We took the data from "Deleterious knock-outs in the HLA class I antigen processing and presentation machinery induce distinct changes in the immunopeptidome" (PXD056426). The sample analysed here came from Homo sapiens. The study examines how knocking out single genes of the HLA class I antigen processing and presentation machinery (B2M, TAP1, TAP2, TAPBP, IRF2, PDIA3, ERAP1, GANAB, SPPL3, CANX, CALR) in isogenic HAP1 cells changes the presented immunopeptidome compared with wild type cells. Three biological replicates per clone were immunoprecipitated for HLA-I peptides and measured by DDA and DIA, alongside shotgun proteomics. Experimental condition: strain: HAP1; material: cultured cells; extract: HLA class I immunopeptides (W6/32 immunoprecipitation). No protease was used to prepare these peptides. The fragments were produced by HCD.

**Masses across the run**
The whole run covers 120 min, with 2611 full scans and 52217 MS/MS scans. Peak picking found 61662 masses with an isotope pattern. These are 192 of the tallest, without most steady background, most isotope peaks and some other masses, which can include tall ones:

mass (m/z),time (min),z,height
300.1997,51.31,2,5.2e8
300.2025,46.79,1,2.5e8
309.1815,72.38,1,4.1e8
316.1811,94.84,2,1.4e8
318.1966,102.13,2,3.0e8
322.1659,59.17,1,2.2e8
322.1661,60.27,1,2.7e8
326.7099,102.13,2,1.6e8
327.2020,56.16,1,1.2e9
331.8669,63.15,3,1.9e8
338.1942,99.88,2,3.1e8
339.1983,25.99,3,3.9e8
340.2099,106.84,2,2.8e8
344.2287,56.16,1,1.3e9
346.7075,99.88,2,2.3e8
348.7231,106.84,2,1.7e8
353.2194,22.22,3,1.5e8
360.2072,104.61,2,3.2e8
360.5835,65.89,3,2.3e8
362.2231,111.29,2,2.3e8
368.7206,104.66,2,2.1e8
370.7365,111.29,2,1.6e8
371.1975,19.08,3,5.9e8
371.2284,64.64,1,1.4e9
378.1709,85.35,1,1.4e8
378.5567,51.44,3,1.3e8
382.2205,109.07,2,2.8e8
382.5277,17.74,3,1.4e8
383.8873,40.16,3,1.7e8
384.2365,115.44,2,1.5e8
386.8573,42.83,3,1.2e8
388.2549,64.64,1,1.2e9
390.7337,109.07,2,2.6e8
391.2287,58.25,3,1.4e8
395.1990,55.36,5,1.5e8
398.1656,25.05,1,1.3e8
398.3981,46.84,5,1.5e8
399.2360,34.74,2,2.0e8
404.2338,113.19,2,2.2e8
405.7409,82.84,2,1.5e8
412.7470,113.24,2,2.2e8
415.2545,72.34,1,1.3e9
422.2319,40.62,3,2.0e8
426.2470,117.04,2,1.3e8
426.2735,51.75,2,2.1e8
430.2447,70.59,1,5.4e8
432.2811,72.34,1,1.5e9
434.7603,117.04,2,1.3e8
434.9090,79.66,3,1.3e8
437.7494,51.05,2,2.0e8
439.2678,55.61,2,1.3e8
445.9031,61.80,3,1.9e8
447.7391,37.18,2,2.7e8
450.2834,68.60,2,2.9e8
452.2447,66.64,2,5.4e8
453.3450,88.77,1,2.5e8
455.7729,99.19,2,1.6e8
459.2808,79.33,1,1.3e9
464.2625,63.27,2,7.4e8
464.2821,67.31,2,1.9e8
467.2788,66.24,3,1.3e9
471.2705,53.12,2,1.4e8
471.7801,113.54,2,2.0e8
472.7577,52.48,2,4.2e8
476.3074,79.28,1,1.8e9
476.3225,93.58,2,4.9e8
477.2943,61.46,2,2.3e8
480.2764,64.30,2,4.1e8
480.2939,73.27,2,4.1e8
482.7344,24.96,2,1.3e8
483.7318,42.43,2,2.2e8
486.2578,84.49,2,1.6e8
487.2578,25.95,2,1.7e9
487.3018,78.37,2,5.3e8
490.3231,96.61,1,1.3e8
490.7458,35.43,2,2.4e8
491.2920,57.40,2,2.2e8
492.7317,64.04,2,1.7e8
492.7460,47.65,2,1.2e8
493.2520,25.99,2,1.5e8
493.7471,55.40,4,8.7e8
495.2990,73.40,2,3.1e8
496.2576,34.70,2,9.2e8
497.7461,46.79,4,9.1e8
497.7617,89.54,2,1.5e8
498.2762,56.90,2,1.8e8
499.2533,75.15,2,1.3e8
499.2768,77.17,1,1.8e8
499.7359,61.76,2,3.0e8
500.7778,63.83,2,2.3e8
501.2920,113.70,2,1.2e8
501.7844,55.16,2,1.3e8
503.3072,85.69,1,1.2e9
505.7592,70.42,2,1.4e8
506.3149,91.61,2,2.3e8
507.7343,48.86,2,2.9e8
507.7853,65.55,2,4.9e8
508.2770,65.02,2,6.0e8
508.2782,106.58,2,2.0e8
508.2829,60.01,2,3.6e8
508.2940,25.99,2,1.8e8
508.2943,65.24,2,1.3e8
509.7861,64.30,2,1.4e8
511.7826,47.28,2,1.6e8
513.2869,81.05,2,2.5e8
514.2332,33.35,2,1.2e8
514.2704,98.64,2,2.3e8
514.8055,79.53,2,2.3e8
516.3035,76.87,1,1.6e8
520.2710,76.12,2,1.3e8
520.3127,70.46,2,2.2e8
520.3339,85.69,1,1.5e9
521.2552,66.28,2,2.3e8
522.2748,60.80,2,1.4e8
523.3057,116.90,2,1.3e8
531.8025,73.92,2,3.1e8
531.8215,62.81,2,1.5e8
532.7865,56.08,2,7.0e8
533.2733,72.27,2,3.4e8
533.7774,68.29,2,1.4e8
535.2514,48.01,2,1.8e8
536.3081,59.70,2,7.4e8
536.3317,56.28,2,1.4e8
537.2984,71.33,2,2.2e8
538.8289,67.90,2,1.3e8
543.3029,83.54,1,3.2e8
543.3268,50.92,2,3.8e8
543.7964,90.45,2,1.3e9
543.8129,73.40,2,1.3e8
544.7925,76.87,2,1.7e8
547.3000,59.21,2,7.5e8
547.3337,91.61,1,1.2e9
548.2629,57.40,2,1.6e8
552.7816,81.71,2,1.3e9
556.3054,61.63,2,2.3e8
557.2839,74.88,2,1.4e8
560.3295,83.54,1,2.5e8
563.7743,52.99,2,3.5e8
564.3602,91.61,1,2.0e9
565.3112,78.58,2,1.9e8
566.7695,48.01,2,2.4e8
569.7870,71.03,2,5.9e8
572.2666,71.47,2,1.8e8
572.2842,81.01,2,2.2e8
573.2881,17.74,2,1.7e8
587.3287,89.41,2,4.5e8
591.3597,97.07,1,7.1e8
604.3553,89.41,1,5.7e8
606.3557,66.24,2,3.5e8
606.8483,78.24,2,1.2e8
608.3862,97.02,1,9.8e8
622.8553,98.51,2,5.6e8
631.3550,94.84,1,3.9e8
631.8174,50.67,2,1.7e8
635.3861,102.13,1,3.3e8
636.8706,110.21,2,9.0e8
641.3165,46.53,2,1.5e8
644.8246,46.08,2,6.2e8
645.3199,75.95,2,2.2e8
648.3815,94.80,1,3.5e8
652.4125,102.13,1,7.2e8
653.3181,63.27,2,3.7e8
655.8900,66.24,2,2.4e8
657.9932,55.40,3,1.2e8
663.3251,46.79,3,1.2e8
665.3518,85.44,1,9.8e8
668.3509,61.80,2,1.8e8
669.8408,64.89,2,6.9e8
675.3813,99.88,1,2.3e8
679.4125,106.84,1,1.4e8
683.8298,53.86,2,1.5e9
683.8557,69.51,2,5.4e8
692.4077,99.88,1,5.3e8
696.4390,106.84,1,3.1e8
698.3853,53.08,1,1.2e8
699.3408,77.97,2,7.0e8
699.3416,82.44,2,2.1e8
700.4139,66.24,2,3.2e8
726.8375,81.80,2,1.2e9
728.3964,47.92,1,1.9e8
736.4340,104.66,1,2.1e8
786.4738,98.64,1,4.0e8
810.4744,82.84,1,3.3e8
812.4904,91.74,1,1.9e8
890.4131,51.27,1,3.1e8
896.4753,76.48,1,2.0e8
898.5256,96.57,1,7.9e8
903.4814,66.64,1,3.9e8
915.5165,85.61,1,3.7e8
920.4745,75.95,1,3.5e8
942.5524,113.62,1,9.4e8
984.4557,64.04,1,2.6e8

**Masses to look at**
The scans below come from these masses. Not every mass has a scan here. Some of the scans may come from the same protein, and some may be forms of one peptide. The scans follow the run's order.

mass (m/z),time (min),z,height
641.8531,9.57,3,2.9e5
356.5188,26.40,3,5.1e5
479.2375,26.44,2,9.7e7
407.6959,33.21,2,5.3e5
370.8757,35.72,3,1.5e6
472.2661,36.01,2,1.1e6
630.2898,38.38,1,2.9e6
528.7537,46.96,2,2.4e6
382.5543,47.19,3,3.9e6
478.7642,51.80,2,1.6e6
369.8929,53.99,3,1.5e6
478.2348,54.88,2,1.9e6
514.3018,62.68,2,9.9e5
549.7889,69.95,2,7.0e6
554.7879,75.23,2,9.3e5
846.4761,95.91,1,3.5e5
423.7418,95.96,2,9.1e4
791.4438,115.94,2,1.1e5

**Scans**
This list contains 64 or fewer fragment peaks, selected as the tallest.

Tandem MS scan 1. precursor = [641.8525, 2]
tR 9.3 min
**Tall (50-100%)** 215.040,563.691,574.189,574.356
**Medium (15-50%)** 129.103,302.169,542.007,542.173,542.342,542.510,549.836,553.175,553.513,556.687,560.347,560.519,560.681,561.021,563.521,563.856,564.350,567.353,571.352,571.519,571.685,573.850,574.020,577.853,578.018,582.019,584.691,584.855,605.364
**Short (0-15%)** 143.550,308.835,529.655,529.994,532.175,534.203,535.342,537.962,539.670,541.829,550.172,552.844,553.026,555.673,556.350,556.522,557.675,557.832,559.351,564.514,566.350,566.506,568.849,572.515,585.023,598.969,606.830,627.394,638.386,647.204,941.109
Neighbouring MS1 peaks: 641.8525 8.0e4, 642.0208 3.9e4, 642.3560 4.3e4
Putative peptide: not identified

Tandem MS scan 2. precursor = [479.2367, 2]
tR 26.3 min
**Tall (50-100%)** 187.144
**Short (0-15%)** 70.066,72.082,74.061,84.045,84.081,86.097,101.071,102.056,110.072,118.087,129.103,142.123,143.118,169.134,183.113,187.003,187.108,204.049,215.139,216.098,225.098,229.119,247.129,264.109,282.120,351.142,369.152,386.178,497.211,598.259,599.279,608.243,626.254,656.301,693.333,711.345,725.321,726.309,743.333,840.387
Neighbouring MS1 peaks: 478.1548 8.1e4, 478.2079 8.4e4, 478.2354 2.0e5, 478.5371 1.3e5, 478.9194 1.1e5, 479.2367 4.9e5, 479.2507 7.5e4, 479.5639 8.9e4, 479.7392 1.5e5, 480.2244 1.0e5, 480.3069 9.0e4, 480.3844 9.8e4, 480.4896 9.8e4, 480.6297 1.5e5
Putative peptide: TLSGHSQEV
Probability correct: 0.99
Source protein: Cell division cycle protein 20 homolog (CDC20, Q12834)
Explained peaks:
mz,ion
187.14,a2
215.14,b2
72.08,imm V
86.10,imm L/I
118.09,y1
743.33,y7
282.12,int(SGH)
74.06,a1
101.07,imm Q
229.12,y2-H2O
110.07,imm H
369.15,int(SGHS)
102.06,imm E
725.32,y7-H2O
84.05,imm E-H2O
264.11,int(SGH-H2O)
216.10,int(SQ)
726.31,y7-NH3
599.28,y5
225.10,int(HS)
711.35,b7
247.13,y2
840.39,b8
656.30,y6
693.33,b7-H2O

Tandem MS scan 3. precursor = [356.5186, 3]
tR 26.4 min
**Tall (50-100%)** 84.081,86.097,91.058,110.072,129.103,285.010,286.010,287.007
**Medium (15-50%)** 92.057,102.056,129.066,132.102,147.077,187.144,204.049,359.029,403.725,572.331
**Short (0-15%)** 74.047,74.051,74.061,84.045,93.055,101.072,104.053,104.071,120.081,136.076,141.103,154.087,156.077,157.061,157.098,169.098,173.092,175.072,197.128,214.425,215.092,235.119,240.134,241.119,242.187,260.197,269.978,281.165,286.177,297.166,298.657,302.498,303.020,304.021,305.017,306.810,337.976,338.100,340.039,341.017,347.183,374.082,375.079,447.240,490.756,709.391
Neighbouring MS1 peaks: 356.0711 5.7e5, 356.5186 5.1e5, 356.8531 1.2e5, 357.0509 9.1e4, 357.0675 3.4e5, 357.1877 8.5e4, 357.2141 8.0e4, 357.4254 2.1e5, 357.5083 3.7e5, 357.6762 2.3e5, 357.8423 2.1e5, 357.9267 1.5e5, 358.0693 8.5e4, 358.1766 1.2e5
Putative peptide: SSSPHFRHL
Probability correct: 0.99
Source protein: Ribonuclease 3 (DROSHA, Q9NRR4)
Explained peaks:
mz,ion
86.10,imm L/I
110.07,imm H
147.08,a2
403.73,y6^2+
132.10,y1
572.33,y4
175.07,b2
709.39,y5
120.08,imm F
157.06,b2-H2O
490.76,y8^2+
447.24,y7^2+

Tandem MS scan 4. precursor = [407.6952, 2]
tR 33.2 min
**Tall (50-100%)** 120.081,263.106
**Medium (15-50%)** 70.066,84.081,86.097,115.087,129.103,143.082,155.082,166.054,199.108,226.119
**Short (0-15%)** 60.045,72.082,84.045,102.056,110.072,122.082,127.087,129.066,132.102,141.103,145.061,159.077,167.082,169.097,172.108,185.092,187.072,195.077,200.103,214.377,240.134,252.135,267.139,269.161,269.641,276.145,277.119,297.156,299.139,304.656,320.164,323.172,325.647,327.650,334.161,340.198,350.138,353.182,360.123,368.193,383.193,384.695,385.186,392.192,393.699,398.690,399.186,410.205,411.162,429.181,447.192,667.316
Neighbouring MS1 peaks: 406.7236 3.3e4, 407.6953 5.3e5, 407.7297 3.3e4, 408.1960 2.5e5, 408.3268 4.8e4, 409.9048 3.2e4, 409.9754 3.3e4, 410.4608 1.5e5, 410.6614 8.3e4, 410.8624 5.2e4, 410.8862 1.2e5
Putative peptide: AAGPAPSPM(+15.99)
Probability correct: 0.99
Source protein: Cell division cycle protein 20 homolog (CDC20, Q12834)
Explained peaks:
mz,ion
263.11,y2
70.07,imm P
115.09,a2
143.08,b2
166.05,y1
226.12,int(AGP)
155.08,int(GP)
199.11,y2-CH4SO
447.19,y4
429.18,y4-H2O
102.06,y1-CH4SO
127.09,int(GP-CO)
350.14,y3
297.16,b4
200.10,b3
169.10,int(PA)
185.09,int(PS)
323.17,int(GPAP)
340.20,a5
368.19,b5
269.16,a4
172.11,a3
60.05,imm S
353.18,int(PAPS)
383.19,y4-CH4SO
167.08,int(PS-H2O)
129.07,int(AG)
141.10,int(PA-CO)
398.69,prec-H2O^2+

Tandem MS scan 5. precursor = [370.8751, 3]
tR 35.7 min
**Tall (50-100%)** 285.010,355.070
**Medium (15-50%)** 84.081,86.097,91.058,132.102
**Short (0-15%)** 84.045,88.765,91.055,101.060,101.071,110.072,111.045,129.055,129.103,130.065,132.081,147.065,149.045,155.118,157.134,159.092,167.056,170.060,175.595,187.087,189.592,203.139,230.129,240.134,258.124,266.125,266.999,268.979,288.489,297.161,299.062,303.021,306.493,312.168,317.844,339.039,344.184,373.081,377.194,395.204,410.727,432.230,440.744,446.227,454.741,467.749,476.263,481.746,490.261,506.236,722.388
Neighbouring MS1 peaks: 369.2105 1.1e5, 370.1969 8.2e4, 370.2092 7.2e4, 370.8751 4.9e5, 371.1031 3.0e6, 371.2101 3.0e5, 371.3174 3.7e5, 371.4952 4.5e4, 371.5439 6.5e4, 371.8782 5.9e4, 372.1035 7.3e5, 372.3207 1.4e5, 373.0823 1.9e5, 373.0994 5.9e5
Putative peptide: KEHQKAWAL
Probability correct: 0.99
Source protein: Cell division cycle protein 20 homolog (CDC20, Q12834)
Explained peaks:
mz,ion
86.10,imm L/I
132.10,y1
84.08,imm K-NH3
159.09,imm W
110.07,imm H
203.14,y2
240.13,b2-H2O
395.20,b3
490.26,b8^2+
481.75,b8-NH3^2+
101.07,imm Q
454.74,b7^2+
189.59,b3-NH3^2+
84.05,imm E-H2O
446.23,b7-NH3^2+
506.24,b4-NH3
377.19,b3-H2O

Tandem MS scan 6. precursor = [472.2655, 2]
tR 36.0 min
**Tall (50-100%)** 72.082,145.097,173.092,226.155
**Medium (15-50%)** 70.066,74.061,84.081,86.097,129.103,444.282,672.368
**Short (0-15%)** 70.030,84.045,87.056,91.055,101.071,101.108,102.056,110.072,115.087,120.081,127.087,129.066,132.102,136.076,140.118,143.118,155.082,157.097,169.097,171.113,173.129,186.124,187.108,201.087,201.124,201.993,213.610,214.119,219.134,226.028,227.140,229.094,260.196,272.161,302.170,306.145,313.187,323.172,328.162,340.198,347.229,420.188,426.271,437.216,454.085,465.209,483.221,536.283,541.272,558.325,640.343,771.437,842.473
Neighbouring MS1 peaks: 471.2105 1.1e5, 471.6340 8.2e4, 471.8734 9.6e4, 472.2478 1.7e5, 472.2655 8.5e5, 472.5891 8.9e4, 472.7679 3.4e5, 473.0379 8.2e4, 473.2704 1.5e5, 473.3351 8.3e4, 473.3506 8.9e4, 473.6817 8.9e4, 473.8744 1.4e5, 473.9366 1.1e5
Putative peptide: TAVNNPKSL
Probability correct: 0.99
Source protein: Protein-S-isoprenylcysteine O-methyltransferase (ICMT, O60725)
Explained peaks:
mz,ion
145.10,a2
173.09,b2
72.08,imm V
226.16,int(PK)
444.28,y4
74.06,a1
84.08,imm K-NH3
86.10,imm L/I
70.07,imm P
672.37,y6
771.44,y7
219.13,y2
132.10,y1
143.12,int(AV-CO)
214.12,int(VN)
272.16,b3
340.20,int(NPK)
558.33,y5
201.12,y2-H2O
347.23,y3
171.11,int(AV)
155.08,b2-H2O
229.09,int(NN)
87.06,imm N
328.16,int(VNN)
426.27,y4-H2O
313.19,int(PKS)
842.47,y8
186.12,int(VN-CO)
483.22,b5-NH3
101.11,imm K

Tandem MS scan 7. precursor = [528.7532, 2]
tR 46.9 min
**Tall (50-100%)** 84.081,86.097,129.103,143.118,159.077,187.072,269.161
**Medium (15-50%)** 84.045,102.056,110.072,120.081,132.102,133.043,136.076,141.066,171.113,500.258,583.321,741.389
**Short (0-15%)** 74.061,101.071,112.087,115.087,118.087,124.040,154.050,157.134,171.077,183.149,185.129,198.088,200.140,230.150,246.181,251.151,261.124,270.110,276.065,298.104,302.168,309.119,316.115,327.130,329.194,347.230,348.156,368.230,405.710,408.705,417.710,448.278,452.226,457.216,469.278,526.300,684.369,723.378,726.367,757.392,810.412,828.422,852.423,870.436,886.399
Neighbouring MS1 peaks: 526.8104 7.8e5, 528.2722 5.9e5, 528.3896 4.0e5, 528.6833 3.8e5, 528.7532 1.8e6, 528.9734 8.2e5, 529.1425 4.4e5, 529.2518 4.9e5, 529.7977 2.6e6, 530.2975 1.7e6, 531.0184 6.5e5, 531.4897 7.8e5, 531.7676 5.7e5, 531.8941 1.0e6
Putative peptide: GEEGTGGTVHL
Probability correct: 0.99
Source protein: Protein fuzzy homolog (FUZ, Q9BT04)
Explained peaks:
mz,ion
187.07,b2
159.08,a2
269.16,y2
86.10,imm L/I
110.07,imm H
102.06,imm E
583.32,y6
84.05,imm E-H2O
741.39,y8
132.10,y1
74.06,imm T
684.37,y7
526.30,y5
251.15,y2-H2O
368.23,y3
852.42,y9-H2O
870.44,y9
298.10,b3-H2O
316.12,b3
723.38,y8-H2O
469.28,y4

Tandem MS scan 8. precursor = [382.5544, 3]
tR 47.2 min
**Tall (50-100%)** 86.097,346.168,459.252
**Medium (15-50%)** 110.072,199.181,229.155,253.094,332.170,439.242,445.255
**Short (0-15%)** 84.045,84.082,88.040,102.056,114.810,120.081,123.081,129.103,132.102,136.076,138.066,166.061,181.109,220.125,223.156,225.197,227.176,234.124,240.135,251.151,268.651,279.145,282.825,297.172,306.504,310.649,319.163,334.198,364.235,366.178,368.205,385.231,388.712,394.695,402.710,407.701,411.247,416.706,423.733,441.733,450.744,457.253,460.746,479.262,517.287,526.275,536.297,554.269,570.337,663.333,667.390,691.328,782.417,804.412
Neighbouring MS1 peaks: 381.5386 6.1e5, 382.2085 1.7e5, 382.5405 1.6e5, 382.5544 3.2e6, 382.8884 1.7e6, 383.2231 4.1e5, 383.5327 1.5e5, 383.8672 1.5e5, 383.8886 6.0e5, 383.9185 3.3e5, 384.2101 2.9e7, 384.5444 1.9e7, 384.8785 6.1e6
Putative peptide: IIHDPGRGAPL
Probability correct: 0.99
Source protein: Large ribosomal subunit protein uL2 (RPL8, P62917)
Explained peaks:
mz,ion
459.25,b9^2+
86.10,imm L/I
199.18,a2
439.24,int(PGRGA)
110.07,imm H
253.09,int(HD)
229.16,y2
364.24,b3
667.39,y7
423.73,b8^2+
479.26,b4
227.18,b2
240.14,b4^2+
251.15,int(IH)
366.18,int(IHD)
132.10,y1
334.20,y7^2+
782.42,y8
536.30,int(PGRGAP)
368.21,int(PGRG)
88.04,imm D
223.16,int(IH-CO)
570.34,y6

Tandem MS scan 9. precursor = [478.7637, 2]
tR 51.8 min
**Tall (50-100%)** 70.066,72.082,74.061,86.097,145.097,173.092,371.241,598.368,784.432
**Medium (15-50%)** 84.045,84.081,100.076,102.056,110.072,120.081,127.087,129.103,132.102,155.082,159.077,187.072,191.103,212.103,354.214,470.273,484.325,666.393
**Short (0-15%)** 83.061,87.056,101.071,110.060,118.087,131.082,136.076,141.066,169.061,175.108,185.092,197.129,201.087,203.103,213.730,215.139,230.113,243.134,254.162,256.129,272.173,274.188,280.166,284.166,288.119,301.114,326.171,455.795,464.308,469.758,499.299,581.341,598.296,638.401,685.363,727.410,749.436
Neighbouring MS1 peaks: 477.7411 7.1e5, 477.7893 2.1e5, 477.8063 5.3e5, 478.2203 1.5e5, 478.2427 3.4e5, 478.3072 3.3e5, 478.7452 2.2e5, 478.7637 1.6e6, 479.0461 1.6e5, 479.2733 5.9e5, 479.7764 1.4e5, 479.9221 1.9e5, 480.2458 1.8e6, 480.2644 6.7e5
Putative peptide: ATGENLPRV
Probability correct: 0.99
Source protein: Apoptosis inhibitor 5 (API5, Q9BZZ5)
Explained peaks:
mz,ion
145.10,a2
371.24,y3
784.43,y7
173.09,b2
70.07,imm P
86.10,imm L/I
598.37,y5
74.06,imm T
72.08,imm V
100.08,y1-H2O
159.08,int(TG)
484.33,y4
212.10,b3-H2O
187.07,int(GE)
102.06,imm E
155.08,b2-H2O
354.21,y3-NH3
84.05,imm E-H2O
727.41,y6
141.07,int(TG-H2O)
301.11,int(GEN)
274.19,y2
131.08,int(TG-CO)
87.06,imm N
118.09,y1
288.12,int(TGE)
169.06,int(GE-H2O)
254.16,int(PR)
469.76,prec-H2O^2+
230.11,b3
581.34,y5-NH3

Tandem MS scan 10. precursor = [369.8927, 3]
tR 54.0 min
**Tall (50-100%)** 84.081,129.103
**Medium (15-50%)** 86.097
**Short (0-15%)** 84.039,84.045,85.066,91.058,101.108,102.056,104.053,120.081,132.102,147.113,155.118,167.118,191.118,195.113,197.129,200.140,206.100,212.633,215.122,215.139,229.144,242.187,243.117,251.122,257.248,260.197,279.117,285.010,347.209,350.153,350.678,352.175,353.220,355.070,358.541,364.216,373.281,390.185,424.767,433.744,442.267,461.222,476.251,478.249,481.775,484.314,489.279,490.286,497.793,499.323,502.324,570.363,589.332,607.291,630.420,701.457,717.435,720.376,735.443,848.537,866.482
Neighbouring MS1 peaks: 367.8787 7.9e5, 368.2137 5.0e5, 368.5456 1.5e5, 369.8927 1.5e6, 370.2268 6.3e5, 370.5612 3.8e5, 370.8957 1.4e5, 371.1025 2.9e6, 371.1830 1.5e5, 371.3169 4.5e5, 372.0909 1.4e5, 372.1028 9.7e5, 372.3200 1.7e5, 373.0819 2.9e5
Putative peptide: KMFAKELKL
Probability correct: 0.99
Source protein: U3 small nucleolar ribonucleoprotein protein IMP4 (IMP4, Q96G21)
Explained peaks:
mz,ion
84.08,imm K-NH3
86.10,imm L/I
132.10,y1
104.05,imm M
260.20,y2
120.08,imm F
364.22,prec-NH3^3+
243.12,b2-NH3
390.19,b3-NH3
242.19,y2-H2O
484.31,y4-H2O
490.29,y8^2+
502.32,y4
102.06,imm E
373.28,y3
701.46,y6
461.22,b4-NH3
424.77,y7^2+
478.25,b4
101.11,a1
476.25,int(FAKE)
630.42,y5
442.27,int(AKEL)
350.15,int(MFA)
84.05,imm E-H2O
499.32,int(KELK)
347.21,int(FAK)
481.78,y8-NH3^2+

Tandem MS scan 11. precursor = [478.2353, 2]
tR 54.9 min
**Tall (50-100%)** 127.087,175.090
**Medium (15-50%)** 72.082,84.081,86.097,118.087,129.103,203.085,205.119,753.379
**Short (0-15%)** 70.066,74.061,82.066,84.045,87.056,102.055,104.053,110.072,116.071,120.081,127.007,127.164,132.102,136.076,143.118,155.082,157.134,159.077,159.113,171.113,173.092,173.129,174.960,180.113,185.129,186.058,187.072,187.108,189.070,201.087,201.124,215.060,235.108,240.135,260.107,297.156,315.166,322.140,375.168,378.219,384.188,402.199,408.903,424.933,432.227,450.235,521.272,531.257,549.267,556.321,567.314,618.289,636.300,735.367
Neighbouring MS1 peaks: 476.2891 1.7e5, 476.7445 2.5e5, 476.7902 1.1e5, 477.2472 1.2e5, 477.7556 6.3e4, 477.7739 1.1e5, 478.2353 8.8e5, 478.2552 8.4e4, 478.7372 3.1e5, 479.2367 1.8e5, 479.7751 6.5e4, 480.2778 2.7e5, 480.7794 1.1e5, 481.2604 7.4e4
Putative peptide: AMGEKSFSV
Probability correct: 0.99
Source protein: Protein GPR107 (GPR107, Q5VW38)
Explained peaks:
mz,ion
175.09,a2
72.08,imm V
118.09,y1
84.08,imm K-NH3
753.38,y7
203.09,b2
205.12,y2
104.05,imm M
120.08,imm F
402.20,int(GEKS)
567.31,y5
315.17,int(GEK)
102.06,imm E
187.11,y2-H2O
84.05,imm E-H2O
297.16,int(GEK-H2O)
735.37,y7-H2O
260.11,b3
450.24,int(KSFS)
322.14,int(SFS)

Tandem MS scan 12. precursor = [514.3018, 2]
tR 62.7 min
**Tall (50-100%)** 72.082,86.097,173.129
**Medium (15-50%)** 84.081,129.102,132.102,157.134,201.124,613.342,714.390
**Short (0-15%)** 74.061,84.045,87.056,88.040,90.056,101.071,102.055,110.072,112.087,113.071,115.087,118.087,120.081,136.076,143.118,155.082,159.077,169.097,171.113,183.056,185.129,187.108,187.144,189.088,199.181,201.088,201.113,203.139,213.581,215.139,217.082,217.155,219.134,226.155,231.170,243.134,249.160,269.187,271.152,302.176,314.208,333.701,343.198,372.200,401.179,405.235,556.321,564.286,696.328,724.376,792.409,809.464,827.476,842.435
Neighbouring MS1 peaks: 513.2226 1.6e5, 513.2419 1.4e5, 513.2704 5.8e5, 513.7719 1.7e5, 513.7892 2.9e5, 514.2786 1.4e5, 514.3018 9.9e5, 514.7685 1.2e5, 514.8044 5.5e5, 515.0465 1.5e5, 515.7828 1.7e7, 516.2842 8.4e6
Putative peptide: SLLTGGRPAGV
Probability correct: 0.95
Source protein: H2.0-like homeobox protein (HLX, Q14774)
Explained peaks:
mz,ion
86.10,imm L/I
173.13,a2
72.08,imm V
201.12,b2
714.39,y8
613.34,y7
827.48,y9
215.14,int(LT)
118.09,y1
187.14,int(LT-CO)
405.24,y9-H2O^2+
556.32,y6
74.06,imm T
314.21,b3
159.08,int(TG)
372.20,int(TGGR)
343.20,y4
809.46,y9-H2O
112.09,imm R-NH3
271.15,int(GGR)
169.10,int(PA)

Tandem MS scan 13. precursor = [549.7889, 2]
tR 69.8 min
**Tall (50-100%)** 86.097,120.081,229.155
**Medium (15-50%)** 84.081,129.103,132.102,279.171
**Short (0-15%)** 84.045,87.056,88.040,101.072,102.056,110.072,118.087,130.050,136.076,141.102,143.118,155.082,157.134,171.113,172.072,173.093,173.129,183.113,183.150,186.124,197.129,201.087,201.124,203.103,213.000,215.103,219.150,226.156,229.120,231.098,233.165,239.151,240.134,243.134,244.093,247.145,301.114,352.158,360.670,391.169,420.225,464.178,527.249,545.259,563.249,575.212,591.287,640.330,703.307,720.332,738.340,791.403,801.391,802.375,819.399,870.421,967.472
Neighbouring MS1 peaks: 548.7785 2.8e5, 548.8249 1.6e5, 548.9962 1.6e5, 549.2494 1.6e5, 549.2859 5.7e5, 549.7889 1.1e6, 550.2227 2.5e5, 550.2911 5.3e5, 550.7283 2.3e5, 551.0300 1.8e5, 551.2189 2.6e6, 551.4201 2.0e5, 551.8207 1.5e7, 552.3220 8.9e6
Putative peptide: TEGKEPDIPL
Probability correct: 0.90
Source protein: Ribonuclease 3 (DROSHA, Q9NRR4)
Explained peaks:
mz,ion
86.10,imm L/I
229.16,y2
84.08,imm K-NH3
132.10,y1
102.06,imm E
84.05,imm E-H2O
203.10,a2
231.10,b2
870.42,b8
545.26,b5
967.47,b9
527.25,b5-H2O
88.04,imm D

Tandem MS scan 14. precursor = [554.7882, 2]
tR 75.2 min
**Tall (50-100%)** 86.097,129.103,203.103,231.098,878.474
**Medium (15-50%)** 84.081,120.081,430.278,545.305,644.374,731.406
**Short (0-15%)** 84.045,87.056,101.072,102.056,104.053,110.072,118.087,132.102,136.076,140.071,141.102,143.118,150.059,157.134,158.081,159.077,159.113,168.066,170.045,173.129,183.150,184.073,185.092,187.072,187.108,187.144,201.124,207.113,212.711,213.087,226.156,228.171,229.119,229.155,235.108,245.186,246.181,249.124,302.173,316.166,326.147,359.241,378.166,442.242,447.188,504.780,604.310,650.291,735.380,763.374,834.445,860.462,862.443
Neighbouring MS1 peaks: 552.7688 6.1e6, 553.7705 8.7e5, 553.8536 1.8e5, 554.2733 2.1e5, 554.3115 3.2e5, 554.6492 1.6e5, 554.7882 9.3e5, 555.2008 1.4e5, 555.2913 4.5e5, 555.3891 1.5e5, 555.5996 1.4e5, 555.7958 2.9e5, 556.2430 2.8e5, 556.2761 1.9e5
Putative peptide: TEFSVDARAL
Probability correct: 0.99
Source protein: Filamin-A (FLNA, P21333)
Explained peaks:
mz,ion
203.10,a2
231.10,b2
86.10,imm L/I
878.47,y8
731.41,y7
430.28,y4
120.08,imm F
545.31,y5
644.37,y6
84.05,imm E-H2O
102.06,imm E
235.11,int(FS)
132.10,y1
207.11,int(FS-CO)
378.17,b3
159.08,int(DA-CO)
187.07,int(DA)
442.24,int(VDAR)
447.19,b4-H2O
159.11,int(SV-CO)
187.11,int(SV)
359.24,y3
213.09,b2-H2O
860.46,y8-H2O

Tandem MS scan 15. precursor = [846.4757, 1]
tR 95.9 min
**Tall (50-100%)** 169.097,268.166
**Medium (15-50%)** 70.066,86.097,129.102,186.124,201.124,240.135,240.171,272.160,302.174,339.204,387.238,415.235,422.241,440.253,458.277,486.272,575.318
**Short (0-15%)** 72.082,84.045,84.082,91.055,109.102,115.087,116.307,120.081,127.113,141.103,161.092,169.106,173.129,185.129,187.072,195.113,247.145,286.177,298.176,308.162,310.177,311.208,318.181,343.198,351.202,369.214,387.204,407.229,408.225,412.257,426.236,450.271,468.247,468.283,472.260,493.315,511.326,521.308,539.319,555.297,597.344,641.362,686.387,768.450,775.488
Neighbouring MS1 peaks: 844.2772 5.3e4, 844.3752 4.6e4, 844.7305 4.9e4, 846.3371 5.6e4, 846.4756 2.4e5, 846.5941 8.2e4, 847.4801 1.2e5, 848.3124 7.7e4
Putative peptide: SLAPAVFAA
Probability correct: 0.99
Source protein: Citron Rho-interacting kinase (CIT, O14578)
Explained peaks:
mz,ion
268.17,int(PAV)
70.07,imm P
575.32,y6
486.27,int(PAVFA)
240.14,int(APA)
415.24,int(PAVF)
272.16,b3
201.12,b2
440.25,b5
422.24,b5-H2O
339.20,int(APAV)
86.10,imm L/I
521.31,b6-H2O
539.32,b6
72.08,imm V
511.33,a6
351.20,b4-H2O
120.08,imm F
686.39,b7
412.26,a5
369.21,b4
173.13,a2
161.09,y2
318.18,int(AVF)
407.23,y4
308.16,y3

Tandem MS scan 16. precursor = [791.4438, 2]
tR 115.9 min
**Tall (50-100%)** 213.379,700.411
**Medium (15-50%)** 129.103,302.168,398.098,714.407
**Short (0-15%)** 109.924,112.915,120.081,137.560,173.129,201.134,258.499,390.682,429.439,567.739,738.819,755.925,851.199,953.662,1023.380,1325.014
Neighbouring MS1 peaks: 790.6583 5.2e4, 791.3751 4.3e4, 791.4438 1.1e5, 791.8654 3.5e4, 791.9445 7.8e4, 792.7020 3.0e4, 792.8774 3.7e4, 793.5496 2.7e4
Putative peptide: not identified

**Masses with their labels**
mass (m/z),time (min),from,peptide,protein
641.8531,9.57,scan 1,unknown,-
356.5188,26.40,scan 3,SSSPHFRHL,DROSHA
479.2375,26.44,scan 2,TLSGHSQEV,CDC20
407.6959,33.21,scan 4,AAGPAPSPM(+15.99),CDC20
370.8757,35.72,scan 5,KEHQKAWAL,CDC20
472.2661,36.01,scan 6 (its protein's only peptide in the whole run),TAVNNPKSL,ICMT (rests on one peptide)
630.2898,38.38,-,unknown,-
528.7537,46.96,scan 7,GEEGTGGTVHL,FUZ
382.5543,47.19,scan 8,IIHDPGRGAPL,RPL8
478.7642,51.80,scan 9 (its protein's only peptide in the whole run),ATGENLPRV,API5 (rests on one peptide)
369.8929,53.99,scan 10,KMFAKELKL,IMP4
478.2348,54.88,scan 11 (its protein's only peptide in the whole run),AMGEKSFSV,GPR107 (rests on one peptide)
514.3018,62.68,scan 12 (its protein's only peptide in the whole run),SLLTGGRPAGV,HLX (rests on one peptide)
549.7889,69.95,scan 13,TEGKEPDIPL,DROSHA
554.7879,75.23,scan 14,TEFSVDARAL,FLNA
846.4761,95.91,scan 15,SLAPAVFAA,CIT
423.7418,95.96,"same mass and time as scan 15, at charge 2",SLAPAVFAA,CIT
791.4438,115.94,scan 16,unknown,-

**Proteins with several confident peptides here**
- Scans 2, 4 and 5: 3 peptides of Cell division cycle protein 20 homolog (CDC20, Q12834). These scans cover residues 35-43, 110-118 and 304-312 of its 499 residues.
- Scans 3 and 13: 2 peptides of Ribonuclease 3 (DROSHA, Q9NRR4). These scans cover residues 199-207 and 1274-1283 of its 1374 residues.